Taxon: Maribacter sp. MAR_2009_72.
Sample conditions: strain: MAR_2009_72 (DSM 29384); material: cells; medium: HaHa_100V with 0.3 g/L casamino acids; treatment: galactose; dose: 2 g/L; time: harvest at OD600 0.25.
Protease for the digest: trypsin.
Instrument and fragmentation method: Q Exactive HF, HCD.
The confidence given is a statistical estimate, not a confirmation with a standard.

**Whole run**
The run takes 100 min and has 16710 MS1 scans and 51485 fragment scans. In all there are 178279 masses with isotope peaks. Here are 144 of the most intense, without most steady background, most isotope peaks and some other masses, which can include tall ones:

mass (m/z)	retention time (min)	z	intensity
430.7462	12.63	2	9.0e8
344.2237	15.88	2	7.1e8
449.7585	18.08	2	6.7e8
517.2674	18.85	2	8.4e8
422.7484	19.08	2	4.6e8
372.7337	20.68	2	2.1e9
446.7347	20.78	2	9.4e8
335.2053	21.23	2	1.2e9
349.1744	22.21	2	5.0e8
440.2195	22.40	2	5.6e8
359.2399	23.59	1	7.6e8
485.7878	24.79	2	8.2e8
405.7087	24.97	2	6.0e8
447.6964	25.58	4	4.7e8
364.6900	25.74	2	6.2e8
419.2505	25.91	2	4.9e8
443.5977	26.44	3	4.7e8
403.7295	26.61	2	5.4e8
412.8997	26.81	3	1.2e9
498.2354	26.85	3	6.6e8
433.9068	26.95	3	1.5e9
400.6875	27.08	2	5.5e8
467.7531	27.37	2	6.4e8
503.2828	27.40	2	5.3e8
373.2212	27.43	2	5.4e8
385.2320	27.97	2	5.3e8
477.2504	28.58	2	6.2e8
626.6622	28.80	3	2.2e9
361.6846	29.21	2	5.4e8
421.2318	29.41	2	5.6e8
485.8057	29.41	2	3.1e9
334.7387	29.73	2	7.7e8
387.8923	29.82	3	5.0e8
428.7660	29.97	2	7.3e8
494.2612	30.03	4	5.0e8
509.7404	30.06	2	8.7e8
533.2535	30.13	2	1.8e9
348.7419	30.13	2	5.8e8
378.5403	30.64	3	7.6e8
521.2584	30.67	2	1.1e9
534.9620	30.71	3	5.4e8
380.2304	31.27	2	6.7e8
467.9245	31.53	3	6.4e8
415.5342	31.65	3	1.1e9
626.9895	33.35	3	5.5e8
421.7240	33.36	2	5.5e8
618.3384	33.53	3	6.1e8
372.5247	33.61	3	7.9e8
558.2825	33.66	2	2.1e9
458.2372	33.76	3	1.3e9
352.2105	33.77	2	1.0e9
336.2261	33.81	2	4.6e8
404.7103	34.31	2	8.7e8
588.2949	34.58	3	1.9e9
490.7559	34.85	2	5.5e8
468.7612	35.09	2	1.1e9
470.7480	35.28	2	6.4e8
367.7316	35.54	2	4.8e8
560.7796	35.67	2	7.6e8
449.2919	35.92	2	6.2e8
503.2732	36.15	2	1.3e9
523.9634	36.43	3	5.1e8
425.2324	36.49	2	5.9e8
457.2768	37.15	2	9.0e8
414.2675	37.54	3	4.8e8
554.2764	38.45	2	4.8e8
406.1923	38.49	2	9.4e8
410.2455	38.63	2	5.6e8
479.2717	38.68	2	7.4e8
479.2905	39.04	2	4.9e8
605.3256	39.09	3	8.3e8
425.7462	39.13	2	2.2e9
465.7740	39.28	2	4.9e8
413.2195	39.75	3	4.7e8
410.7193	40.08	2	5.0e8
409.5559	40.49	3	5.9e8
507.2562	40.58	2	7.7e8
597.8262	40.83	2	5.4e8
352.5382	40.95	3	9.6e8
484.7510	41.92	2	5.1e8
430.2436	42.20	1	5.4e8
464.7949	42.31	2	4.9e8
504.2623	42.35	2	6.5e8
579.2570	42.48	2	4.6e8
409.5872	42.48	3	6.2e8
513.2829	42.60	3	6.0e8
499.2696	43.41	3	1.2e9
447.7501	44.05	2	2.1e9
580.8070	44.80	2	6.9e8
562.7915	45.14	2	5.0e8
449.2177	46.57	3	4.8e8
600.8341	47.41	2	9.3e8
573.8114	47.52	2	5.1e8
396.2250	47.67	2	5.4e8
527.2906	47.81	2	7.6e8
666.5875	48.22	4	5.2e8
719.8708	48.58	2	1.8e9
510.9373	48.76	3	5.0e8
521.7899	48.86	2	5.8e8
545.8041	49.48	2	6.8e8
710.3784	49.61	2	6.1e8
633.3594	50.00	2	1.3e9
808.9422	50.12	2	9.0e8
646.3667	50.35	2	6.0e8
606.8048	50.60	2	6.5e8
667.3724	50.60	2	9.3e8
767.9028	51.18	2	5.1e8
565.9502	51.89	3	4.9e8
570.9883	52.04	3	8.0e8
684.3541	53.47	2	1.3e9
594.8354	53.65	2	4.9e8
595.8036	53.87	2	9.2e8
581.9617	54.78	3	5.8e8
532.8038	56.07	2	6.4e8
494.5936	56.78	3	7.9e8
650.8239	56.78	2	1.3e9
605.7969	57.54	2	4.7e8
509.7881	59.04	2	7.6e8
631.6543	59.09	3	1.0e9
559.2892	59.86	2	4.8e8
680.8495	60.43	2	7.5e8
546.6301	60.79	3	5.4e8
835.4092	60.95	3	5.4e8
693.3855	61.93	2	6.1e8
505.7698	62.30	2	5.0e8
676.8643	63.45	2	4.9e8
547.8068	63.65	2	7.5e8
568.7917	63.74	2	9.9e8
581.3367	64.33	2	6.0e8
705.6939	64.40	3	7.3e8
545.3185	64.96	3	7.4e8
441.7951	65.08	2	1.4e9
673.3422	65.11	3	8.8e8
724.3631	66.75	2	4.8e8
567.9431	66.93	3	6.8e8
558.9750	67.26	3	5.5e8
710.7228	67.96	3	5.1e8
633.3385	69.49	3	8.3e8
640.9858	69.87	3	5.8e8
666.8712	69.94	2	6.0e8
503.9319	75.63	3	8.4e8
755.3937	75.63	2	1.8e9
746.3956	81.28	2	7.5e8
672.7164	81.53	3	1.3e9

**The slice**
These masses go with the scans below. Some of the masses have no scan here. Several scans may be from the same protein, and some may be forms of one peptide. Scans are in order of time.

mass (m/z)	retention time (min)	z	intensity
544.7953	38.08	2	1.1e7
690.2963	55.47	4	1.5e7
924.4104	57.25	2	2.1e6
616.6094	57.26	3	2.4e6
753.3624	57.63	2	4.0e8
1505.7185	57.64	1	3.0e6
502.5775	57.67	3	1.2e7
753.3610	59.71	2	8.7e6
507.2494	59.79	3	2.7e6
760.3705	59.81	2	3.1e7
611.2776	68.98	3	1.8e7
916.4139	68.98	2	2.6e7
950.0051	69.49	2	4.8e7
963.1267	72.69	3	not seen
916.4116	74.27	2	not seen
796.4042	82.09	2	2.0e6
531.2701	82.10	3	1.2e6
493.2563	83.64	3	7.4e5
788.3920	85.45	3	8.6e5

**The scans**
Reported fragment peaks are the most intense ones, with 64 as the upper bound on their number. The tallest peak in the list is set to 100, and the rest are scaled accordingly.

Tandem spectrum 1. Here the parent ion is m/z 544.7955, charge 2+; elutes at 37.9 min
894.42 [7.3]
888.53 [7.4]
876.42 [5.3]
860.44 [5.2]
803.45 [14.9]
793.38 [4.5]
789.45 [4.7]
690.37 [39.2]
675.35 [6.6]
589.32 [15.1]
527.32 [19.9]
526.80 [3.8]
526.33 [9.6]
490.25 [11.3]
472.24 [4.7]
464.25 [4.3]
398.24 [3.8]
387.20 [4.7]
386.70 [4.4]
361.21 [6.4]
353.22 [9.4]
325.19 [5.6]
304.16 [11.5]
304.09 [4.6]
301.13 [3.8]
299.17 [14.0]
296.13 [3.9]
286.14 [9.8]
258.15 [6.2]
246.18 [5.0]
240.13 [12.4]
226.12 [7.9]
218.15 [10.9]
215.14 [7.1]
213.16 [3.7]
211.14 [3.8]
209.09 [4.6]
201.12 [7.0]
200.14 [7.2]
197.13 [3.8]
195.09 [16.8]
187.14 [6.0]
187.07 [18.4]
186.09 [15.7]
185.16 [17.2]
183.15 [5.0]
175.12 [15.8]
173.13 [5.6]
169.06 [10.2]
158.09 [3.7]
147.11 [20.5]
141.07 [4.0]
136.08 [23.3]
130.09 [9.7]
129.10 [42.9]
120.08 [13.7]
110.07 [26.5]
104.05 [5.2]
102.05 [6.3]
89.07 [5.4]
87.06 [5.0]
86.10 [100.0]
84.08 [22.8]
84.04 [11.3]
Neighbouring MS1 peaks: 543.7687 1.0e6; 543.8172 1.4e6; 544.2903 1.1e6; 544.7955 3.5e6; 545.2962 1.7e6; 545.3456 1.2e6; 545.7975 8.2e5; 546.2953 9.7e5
Fragment ions: 84.04: Imm-E-H2O | 84.08: Imm-K-NH3 | 86.10: Imm-L/I | 102.05: a_1 | 129.10: y_1-H2O | 130.09: y_1-NH3 | 147.11: y_1 | 169.06: b_2-H2O | 187.07: b_2 | 200.14: y_2-H2O | 201.12: y_2-NH3 | 218.15: y_2 | 258.15: a_3 | 286.14: b_3 | 361.21: y_3 | 472.24: y_4-H2O | 490.25: y_4 | 589.32: y_5 | 690.37: y_6 | 803.45: y_7
Likeliest peptide: EGVITVEE(+14.02)AK
P(correct): 85%
Competing matches: EGVITVE(+14.02)EAK, 5%
Too few site-determining ions to place the modification firmly.

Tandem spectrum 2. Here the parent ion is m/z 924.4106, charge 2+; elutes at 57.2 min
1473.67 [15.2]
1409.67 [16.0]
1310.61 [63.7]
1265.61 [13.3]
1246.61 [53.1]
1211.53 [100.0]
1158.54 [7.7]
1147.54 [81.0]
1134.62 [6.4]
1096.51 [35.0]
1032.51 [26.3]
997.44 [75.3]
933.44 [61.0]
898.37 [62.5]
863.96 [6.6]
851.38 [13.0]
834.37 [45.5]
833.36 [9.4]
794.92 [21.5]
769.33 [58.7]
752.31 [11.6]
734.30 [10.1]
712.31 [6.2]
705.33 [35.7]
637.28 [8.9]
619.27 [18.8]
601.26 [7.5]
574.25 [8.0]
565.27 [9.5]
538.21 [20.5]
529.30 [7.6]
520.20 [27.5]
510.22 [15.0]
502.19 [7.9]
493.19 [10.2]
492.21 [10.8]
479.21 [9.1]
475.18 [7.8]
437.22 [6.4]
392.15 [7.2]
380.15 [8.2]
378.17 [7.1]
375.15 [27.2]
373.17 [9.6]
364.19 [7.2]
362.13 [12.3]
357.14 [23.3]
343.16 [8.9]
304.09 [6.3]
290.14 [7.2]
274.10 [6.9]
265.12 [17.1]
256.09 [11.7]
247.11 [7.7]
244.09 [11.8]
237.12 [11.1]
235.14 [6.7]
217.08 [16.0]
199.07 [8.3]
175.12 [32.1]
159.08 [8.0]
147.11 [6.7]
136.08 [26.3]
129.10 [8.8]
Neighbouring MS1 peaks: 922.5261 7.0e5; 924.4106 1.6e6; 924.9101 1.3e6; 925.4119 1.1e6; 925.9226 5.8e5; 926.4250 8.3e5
Fragment ions: 136.08: Imm-Y | 159.08: b_2 | 175.12: y_1 | 199.07: internal TD-H2O | 217.08: internal TD | 237.12: internal TY-CO | 247.11: internal TY-H2O | 256.09: b_3-H2O | 265.12: internal TY | 274.10: b_3 | 290.14: y_2 | 357.14: b_4-H2O | 362.13: internal DTY-H2O | 364.19: internal TYV | 375.15: b_4 | 378.17: internal YVD | 380.15: internal DTY | 437.22: y_3 | 479.21: internal DTYV | 510.22: a_5 | 520.20: b_5-H2O | 538.21: b_5 | 565.27: y_4 | 619.27: b_6-H2O | 637.28: b_6 | 705.33: y_6-CH4SO | 712.31: y_5 | 734.30: b_7-H2O | 752.31: b_7 | 769.33: y_6 | 833.36: b_8-H2O | 834.37: y_7-CH4SO | 851.38: b_8 | 898.37: y_7 | 933.44: y_8-CH4SO | 997.44: y_8 | 1032.51: y_9-CH4SO | 1096.51: y_9 | 1147.54: y_10-CH4SO | 1211.53: y_10 | 1246.61: y_11-CH4SO | 1310.61: y_11 | 1409.67: y_12-CH4SO | 1473.67: y_12
Likeliest peptide: GTDTYVDVVEGM(+15.99)QFDR
P(correct): 99%

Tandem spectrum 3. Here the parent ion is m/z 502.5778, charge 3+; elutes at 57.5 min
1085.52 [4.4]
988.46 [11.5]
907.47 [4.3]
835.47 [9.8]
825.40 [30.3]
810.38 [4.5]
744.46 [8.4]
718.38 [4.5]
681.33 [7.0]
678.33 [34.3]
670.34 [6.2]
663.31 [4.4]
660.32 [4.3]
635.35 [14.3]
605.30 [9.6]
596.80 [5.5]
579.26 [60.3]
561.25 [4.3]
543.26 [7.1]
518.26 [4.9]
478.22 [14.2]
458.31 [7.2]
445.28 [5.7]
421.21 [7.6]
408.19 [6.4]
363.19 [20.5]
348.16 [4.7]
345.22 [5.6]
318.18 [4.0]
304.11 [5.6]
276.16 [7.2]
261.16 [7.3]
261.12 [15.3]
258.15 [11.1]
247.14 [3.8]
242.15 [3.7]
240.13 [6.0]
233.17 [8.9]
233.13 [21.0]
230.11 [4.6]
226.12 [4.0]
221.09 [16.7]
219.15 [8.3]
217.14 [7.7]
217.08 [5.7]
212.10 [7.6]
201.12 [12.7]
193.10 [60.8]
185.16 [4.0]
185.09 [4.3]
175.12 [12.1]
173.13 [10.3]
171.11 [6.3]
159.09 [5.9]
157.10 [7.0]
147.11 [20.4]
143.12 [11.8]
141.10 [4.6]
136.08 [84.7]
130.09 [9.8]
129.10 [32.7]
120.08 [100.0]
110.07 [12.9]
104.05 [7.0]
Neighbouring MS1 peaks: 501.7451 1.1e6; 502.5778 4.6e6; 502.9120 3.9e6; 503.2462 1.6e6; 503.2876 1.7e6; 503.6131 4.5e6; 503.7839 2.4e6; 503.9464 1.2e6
Fragment ions: 120.08: Imm-F | 129.10: y_1-H2O | 130.09: y_1-NH3 | 136.08: Imm-Y | 147.11: y_1 | 157.10: internal SP-CO | 173.13: internal LS-CO | 185.09: internal SP | 193.10: a_2 | 201.12: internal LS | 217.08: internal TD | 219.15: internal FV-CO | 221.09: b_2 | 233.13: internal PY-CO | 247.14: internal FV | 258.15: y_2-H2O | 261.12: internal PY | 276.16: y_2 | 304.11: internal TDS | 348.16: internal SPY | 363.19: y_3 | 408.19: internal PYF | 421.21: b_4 | 478.22: y_4 | 518.26: b_5 | 543.26: y_9++ | 561.25: y_5-H2O | 579.26: y_5 | 660.32: y_6-H2O | 663.31: b_6-H2O | 678.33: y_6 | 681.33: b_6 | 810.38: b_7-H2O | 825.40: y_7 | 988.46: y_8 | 1085.52: y_9
Likeliest peptide: GYLSPYFVTDSEK
P(correct): 99%

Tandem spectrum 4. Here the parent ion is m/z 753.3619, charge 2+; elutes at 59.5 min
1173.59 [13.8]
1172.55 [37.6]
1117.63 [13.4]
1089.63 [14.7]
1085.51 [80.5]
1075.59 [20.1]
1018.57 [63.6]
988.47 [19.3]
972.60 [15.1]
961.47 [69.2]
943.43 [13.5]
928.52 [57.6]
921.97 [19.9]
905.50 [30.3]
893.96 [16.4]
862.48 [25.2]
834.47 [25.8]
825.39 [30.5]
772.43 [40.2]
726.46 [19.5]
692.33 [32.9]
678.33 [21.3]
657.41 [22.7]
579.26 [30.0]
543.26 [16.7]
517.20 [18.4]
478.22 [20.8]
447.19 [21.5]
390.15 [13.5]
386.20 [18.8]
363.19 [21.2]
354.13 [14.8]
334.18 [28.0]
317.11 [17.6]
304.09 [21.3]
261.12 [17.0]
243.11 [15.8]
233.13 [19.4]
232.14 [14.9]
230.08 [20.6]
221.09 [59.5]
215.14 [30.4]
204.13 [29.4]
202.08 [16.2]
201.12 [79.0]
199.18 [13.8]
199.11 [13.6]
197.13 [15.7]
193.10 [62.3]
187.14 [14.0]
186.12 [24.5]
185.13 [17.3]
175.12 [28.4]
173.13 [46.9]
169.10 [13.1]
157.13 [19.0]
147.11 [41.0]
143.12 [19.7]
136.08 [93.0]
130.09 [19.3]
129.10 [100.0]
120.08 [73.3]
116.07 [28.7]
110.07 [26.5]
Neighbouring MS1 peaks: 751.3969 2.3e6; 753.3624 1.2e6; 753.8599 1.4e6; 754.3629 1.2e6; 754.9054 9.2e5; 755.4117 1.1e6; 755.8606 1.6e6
Same neutral mass as scan 3, in a different charge state, but 2 min later. Recurring here: scan 3's y_3, y_4, y_5, y_6, y_7, y_8, y_9 and y_9++.
Fragment ions: 120.08: Imm-F | 129.10: y_1-H2O | 130.09: y_1-NH3 | 136.08: Imm-Y | 147.11: y_1 | 193.10: a_2 | 221.09: b_2 | 334.18: b_3 | 363.19: y_3 | 478.22: y_4 | 543.26: y_9++ | 579.26: y_5 | 678.33: y_6 | 825.39: y_7 | 988.47: y_8 | 1085.51: y_9 | 1172.55: y_10
Likeliest peptide: GYLSPYFVTDSEK
P(correct): 99%

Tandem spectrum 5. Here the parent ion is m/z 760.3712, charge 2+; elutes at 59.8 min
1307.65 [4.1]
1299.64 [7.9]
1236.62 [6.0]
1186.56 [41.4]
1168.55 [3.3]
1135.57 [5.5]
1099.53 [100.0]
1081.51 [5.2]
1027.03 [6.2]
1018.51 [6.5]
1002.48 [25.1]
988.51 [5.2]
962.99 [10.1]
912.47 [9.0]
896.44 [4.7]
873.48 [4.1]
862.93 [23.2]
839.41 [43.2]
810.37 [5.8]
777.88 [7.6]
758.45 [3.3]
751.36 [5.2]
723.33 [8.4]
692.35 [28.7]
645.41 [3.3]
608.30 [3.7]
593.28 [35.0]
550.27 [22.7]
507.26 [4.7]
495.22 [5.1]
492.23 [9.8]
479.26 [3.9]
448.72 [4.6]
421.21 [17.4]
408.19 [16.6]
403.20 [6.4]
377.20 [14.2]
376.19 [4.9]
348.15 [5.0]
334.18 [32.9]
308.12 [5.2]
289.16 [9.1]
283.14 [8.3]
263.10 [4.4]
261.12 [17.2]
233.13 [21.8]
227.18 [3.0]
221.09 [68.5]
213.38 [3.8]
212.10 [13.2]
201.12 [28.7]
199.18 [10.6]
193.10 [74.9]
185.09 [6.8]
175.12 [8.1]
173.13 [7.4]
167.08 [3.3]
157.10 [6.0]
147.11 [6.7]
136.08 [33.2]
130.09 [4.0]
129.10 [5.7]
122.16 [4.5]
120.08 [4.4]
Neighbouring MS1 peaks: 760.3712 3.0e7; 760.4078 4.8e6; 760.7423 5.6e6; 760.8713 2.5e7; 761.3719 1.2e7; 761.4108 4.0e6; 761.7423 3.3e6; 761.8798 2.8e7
Against scan 3, the neutral mass is about 14.02 Da heavier. Shared peaks include scan 3's b_2, b_4 and y_1. Shifted by that mass: scan 3's y_3 to 377.20, y_4 to 492.23, y_5 to 593.28, y_6 to 692.35, y_7 to 839.41.
Fragment ions: 120.08: Imm-F | 129.10: y_1-H2O | 130.09: y_1-NH3 | 136.08: Imm-Y | 147.11: y_1 | 157.10: internal SP-CO | 167.08: internal SP-H2O | 173.13: internal LS-CO | 185.09: internal SP | 193.10: a_2 | 201.12: internal LS | 221.09: b_2 | 233.13: internal PY-CO | 261.12: internal PY | 334.18: b_3 | 348.15: internal SPY | 377.20: y_3 | 403.20: b_4-H2O | 408.19: internal PYF | 421.21: b_4 | 492.23: y_4 | 495.22: internal SPYF | 507.26: internal PYFV | 550.27: y_9++ | 593.28: y_5 | 692.35: y_6 | 723.33: internal PYFVTD | 751.36: prec-H2O++ | 839.41: y_7 | 1002.48: y_8 | 1081.51: y_9-H2O | 1099.53: y_9 | 1168.55: y_10-H2O | 1186.56: y_10 | 1299.64: y_11
Likeliest peptide: GYLSPYFVTDSE(+14.02)K
P(correct): 90%

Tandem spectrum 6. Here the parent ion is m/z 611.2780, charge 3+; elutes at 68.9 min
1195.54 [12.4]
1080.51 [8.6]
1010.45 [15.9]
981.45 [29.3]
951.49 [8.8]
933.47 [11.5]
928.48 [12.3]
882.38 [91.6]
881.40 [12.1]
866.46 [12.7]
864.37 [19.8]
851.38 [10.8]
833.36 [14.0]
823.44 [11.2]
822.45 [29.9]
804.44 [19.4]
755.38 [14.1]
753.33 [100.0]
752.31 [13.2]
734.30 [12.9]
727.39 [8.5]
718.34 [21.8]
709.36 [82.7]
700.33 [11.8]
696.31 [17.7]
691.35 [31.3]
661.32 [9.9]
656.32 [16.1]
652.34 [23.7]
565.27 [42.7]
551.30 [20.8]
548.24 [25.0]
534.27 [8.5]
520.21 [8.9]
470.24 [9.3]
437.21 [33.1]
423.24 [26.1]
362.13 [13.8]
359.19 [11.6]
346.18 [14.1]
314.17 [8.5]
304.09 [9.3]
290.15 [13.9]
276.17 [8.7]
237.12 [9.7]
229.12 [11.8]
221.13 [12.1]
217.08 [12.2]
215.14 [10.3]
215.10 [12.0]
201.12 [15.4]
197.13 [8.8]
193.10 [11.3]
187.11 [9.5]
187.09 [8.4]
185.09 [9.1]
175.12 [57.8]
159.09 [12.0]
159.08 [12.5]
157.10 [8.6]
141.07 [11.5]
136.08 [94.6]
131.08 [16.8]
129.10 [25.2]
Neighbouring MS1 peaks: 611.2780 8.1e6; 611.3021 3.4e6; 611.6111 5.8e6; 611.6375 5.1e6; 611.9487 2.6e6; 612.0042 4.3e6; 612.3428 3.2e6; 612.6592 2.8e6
Relative to scan 2, this peptide measures about 15.99 Da lighter. The peaks in common include that scan's b_2, b_7, b_8, y_1, y_2, y_3 and y_4. Shifted by that mass: that scan's y_5 to 696.31, y_6 to 753.33, y_7 to 882.38, y_8 to 981.45, y_9 to 1080.51.
Fragment ions: 131.08: a_2 | 136.08: Imm-Y | 141.07: b_2-H2O | 159.08: b_2 | 175.12: y_1 | 187.11: internal VD-CO | 201.12: internal VE-CO | 215.10: internal VD | 217.08: internal TD | 229.12: internal VE | 290.15: y_2 | 314.17: internal VDV | 437.21: y_3 | 520.21: b_5-H2O | 565.27: y_4 | 696.31: y_5 | 734.30: b_7-H2O | 752.31: b_7 | 753.33: y_6 | 833.36: b_8-H2O | 851.38: b_8 | 864.37: y_7-H2O | 882.38: y_7 | 981.45: y_8 | 1080.51: y_9 | 1195.54: y_10
Likeliest peptide: GTDTYVDVVEGMQFDR
P(correct): 99%
Apparently also in the isolation window: SPSEFLGYELGTQFTR (3+, m/z 611.30): 185.09: b_2 | 276.17: y_2 | 423.24: y_3 | 548.24: b_5 | 551.30: y_4 | 652.34: y_5 | 661.32: b_6 | 709.36: y_6 | 718.34: b_7 | 822.45: y_7 | 881.40: b_8 | 951.49: y_8 | 1010.45: b_9

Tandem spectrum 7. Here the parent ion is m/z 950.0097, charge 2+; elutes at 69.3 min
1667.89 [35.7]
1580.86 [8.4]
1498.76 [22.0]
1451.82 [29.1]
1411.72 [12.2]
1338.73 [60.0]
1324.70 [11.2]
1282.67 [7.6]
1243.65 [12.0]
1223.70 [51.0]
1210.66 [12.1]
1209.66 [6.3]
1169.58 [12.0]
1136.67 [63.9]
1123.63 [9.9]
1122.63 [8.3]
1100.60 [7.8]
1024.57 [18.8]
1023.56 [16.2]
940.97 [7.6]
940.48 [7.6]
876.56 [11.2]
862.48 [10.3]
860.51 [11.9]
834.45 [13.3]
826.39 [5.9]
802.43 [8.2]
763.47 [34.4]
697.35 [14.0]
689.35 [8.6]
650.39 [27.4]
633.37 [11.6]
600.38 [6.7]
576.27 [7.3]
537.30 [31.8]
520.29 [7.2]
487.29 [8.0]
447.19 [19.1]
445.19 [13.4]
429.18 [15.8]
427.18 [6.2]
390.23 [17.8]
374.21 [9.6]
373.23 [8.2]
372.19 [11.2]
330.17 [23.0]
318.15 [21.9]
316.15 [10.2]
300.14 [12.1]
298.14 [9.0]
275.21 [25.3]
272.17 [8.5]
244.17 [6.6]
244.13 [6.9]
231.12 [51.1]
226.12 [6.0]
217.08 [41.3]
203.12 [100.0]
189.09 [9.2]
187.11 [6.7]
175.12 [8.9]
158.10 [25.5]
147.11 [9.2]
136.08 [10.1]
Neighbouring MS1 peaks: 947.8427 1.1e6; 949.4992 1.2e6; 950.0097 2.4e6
Fragment ions: 136.08: Imm-Y | 147.11: y_1 | 187.11: internal VS | 189.09: internal SE-CO | 203.12: a_2 | 217.08: internal SE | 231.12: b_2 | 244.13: internal DK | 275.21: y_2 | 298.14: internal VSE-H2O | 300.14: b_3-H2O | 316.15: internal VSE | 318.15: b_3 | 330.17: internal SEL | 374.21: internal PYI | 390.23: y_3 | 429.18: b_4-H2O | 445.19: internal SELD | 447.19: b_4 | 487.29: internal PYIL | 537.30: y_4 | 600.38: internal PYILL | 650.39: y_5 | 763.47: y_6 | 834.45: y_14++ | 876.56: y_7 | 1136.67: y_9 | 1223.70: y_10 | 1338.73: y_11 | 1451.82: y_12 | 1580.86: y_13 | 1667.89: y_14
Likeliest peptide: MVSELDSPYILLFDKK at M+1
P(correct): 99%

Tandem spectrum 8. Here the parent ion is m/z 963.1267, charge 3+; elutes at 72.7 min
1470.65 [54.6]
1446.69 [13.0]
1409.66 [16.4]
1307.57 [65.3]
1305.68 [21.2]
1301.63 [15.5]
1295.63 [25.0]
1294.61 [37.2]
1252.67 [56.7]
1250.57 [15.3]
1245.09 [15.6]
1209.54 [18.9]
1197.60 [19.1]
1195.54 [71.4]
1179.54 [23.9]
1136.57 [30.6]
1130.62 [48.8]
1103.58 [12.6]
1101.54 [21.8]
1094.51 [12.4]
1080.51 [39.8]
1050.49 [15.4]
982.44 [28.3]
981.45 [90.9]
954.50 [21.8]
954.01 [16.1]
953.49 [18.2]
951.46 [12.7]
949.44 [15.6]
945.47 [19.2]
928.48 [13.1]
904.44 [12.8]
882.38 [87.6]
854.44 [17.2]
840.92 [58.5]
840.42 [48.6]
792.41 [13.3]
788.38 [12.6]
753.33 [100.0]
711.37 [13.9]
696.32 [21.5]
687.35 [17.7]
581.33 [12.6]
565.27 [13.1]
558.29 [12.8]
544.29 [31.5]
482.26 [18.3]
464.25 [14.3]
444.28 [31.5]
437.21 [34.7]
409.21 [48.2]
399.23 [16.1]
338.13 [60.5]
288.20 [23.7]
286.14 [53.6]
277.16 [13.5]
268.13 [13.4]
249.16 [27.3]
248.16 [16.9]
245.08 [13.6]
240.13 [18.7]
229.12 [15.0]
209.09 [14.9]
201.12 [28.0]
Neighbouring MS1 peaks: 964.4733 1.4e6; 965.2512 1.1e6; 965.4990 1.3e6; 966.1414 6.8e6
Compared with scan 6, the neutral mass is about 1055.55 Da heavier. Shared peaks include scan 6's y_4, y_5, y_6, y_7, y_8, y_9 and y_10.
Fragment ions: 268.13: b_3-H2O | 286.14: b_3 | 399.23: b_4 | 482.26: b_5-H2O | 565.27: y_4 | 581.33: b_6-H2O | 696.32: y_5 | 753.33: y_6 | 788.38: b_15-H2O++ | 882.38: y_7 | 904.44: b_17++ | 928.48: b_9 | 945.47: b_18-NH3++ | 981.45: y_8 | 1080.51: y_9 | 1195.54: y_10 | 1197.60: b_12-NH3 | 1245.09: y_22++ | 1294.61: y_11 | 1301.63: y_23++
Likeliest peptide: EGVITVEEAKGTDTYVDVVEGMQFDR
P(correct): 90%

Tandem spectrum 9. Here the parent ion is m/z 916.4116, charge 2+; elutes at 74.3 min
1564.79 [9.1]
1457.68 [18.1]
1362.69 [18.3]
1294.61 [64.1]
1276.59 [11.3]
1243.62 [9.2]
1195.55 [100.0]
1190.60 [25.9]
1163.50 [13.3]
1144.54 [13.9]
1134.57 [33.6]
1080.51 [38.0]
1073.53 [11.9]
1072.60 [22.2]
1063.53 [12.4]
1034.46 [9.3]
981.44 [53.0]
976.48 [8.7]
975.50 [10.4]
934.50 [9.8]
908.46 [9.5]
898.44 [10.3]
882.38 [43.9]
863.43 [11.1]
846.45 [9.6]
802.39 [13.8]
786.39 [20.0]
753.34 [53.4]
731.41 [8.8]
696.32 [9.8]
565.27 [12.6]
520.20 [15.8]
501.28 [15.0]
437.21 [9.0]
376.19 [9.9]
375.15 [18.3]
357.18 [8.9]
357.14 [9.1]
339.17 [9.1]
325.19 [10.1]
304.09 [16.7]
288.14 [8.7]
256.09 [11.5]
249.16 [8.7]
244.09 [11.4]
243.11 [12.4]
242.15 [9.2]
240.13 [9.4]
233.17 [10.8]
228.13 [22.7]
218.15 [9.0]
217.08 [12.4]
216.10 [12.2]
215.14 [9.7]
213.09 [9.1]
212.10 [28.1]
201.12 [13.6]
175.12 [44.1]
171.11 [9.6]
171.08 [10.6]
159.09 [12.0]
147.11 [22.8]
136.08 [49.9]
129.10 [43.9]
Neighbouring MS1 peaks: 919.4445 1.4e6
Same neutral mass as scan 6, at another charge, but 5 min later. Recurring here: that scan's y_3, y_4, y_5, y_6, y_7, y_8, y_9 and y_10.
Fragment ions: 136.08: Imm-Y | 175.12: y_1 | 217.08: internal TD | 256.09: b_3-H2O | 357.14: b_4-H2O | 375.15: b_4 | 437.21: y_3 | 520.20: b_5-H2O | 565.27: y_4 | 696.32: y_5 | 753.34: y_6 | 882.38: y_7 | 981.44: y_8 | 1080.51: y_9 | 1195.55: y_10 | 1276.59: y_11-H2O | 1294.61: y_11 | 1457.68: y_12
Likeliest peptide: GTDTYVDVVEGMQFDR
P(correct): 99%

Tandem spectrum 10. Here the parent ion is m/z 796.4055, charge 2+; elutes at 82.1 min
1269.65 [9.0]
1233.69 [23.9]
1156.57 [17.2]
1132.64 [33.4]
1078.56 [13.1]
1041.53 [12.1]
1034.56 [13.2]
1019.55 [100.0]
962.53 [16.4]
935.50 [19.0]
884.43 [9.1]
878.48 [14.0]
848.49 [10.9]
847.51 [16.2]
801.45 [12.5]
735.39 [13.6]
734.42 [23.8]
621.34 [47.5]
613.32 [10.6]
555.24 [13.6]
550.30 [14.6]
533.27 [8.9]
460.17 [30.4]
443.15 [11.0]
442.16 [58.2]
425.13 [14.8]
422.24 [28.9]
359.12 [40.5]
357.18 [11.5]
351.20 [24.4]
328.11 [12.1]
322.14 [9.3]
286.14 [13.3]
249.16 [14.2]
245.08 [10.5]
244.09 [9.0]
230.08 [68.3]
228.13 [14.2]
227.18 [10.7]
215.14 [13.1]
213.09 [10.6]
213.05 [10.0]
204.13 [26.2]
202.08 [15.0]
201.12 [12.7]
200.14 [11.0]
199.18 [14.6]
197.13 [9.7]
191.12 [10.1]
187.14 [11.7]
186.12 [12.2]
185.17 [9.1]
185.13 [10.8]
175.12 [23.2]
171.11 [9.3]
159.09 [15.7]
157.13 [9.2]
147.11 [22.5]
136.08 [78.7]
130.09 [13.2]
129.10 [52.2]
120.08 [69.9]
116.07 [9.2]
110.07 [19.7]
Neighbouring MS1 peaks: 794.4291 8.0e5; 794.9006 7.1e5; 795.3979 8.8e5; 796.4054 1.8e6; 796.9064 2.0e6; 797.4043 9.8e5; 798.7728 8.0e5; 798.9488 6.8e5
Fragment ions: 120.08: Imm-F | 129.10: y_1-H2O | 130.09: y_1-NH3 | 147.11: y_1 | 157.13: internal IA-CO | 171.11: internal IG | 185.13: internal IA | 186.12: y_2-H2O | 187.14: internal TI-CO | 197.13: internal TI-H2O | 199.18: internal LI-CO | 202.08: a_2 | 204.13: y_2 | 213.05: b_2-NH3 | 215.14: internal TI | 227.18: internal LI | 230.08: b_2 | 245.08: internal DE | 286.14: internal IGD | 351.20: y_3 | 359.12: b_3 | 422.24: y_4 | 442.16: b_4-H2O | 443.15: b_4-NH3 | 460.17: b_4 | 533.27: y_5-NH3 | 550.30: y_5 | 555.24: b_5-H2O | 621.34: y_6 | 734.42: y_7 | 847.51: y_8 | 962.53: y_9 | 1019.55: y_10 | 1132.64: y_11 | 1233.69: y_12
Likeliest peptide: NDETIGDLIAQAFGK
P(correct): 99%

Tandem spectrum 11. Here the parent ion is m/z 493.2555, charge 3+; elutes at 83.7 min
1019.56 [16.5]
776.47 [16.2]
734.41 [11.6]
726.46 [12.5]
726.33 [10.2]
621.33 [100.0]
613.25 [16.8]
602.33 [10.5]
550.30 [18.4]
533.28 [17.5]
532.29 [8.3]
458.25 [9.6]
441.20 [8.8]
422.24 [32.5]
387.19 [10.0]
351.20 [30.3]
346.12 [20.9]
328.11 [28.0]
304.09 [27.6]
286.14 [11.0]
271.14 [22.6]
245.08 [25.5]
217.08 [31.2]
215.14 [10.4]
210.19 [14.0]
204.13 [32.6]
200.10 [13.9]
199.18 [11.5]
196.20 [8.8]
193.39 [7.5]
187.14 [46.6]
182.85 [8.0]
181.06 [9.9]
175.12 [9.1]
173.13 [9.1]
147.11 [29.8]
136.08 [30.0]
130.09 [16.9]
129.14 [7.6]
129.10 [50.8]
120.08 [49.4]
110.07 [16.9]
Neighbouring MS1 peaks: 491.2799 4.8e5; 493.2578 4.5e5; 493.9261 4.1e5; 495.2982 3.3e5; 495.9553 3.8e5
Compared with scan 10, this peptide measures about 114.05 Da lighter. Recurring here: scan 10's y_1, y_2, y_3, y_4, y_5, y_6, y_7 and y_10.
Fragment ions: 120.08: Imm-F | 129.10: y_1-H2O | 130.09: y_1-NH3 | 147.11: y_1 | 187.14: internal TI-CO | 200.10: internal AQ | 204.13: y_2 | 215.14: internal TI | 217.08: a_2 | 245.08: b_2 | 271.14: internal AQA | 286.14: internal IGD | 328.11: b_3-H2O | 346.12: b_3 | 351.20: y_3 | 422.24: y_4 | 441.20: b_4-H2O | 533.28: y_5-NH3 | 550.30: y_5 | 613.25: b_6-H2O | 621.33: y_6 | 726.33: b_7-H2O | 734.41: y_7 | 1019.56: y_10
Likeliest peptide: DETIGDLIAQAFGK
P(correct): 99%

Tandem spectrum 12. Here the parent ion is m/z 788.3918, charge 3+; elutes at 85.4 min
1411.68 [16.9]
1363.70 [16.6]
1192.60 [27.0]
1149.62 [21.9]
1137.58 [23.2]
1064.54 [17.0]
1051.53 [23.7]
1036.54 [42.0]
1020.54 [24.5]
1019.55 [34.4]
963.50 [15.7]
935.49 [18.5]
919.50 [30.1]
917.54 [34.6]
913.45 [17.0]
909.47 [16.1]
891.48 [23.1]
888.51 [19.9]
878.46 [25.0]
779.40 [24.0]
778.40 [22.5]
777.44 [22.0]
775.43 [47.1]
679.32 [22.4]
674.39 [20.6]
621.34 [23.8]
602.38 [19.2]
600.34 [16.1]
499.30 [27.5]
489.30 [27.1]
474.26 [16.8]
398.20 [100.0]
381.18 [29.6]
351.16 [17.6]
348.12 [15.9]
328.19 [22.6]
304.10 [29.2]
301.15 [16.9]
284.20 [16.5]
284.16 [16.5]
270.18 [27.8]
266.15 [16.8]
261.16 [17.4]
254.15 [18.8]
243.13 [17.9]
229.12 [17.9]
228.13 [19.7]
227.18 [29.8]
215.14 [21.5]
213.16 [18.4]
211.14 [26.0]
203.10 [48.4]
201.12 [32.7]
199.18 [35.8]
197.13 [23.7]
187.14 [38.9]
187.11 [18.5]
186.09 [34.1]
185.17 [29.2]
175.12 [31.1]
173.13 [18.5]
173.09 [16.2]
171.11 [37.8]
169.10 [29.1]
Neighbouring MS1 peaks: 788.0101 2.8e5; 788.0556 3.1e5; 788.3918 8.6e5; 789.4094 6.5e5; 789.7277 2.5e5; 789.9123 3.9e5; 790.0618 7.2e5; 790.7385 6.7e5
Fragment ions: 175.12: y_1 | 199.18: a_2 | 227.18: b_2 | 284.20: b_3 | 919.50: y_7
Likeliest peptide: LIGGSNNWQIDMDTTDIKWR
P(correct): 20%
Competing matches: QVASISAN(+0.98)NDETIGDLIAQAFGK, 10%; QVASISANN(+0.98)DETIGDLIAQAFGK, 10%

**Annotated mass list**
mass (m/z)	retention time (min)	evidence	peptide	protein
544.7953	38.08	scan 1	EGVITVEE(+14.02)AK (site uncertain)	groEL
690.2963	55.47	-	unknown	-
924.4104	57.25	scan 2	GTDTYVDVVEGM(+15.99)QFDR	groEL
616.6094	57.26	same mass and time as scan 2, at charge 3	GTDTYVDVVEGM(+15.99)QFDR	groEL
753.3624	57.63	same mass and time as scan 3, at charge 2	GYLSPYFVTDSEK	groEL
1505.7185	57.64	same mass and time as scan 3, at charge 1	GYLSPYFVTDSEK	groEL
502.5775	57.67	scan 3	GYLSPYFVTDSEK	groEL
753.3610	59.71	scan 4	GYLSPYFVTDSEK	groEL
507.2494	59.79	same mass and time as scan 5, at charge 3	GYLSPYFVTDSE(+14.02)K	groEL
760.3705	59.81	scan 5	GYLSPYFVTDSE(+14.02)K	groEL
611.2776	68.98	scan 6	GTDTYVDVVEGMQFDR	groEL
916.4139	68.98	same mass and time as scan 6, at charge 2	GTDTYVDVVEGMQFDR	groEL
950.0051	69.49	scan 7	MVSELDSPYILLFDKK at M+1	groEL
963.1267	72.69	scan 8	EGVITVEEAKGTDTYVDVVEGMQFDR	groEL
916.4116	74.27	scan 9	GTDTYVDVVEGMQFDR	groEL
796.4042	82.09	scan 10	NDETIGDLIAQAFGK	groEL
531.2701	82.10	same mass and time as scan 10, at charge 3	NDETIGDLIAQAFGK	groEL
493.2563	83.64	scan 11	DETIGDLIAQAFGK	groEL
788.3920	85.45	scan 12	LIGGSNNWQIDMDTTDIKWR (only a guess)	-

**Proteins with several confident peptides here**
- Scans 1, 2, 3, 4, 5, 6, 7, 8, 9, 10 and 11: 7 peptides of Chaperonin GroEL (groEL, A0ABY0TZC6, Maribacter dokdonensis). These scans cover residues 154-168 and 172-226 of its 544 residues.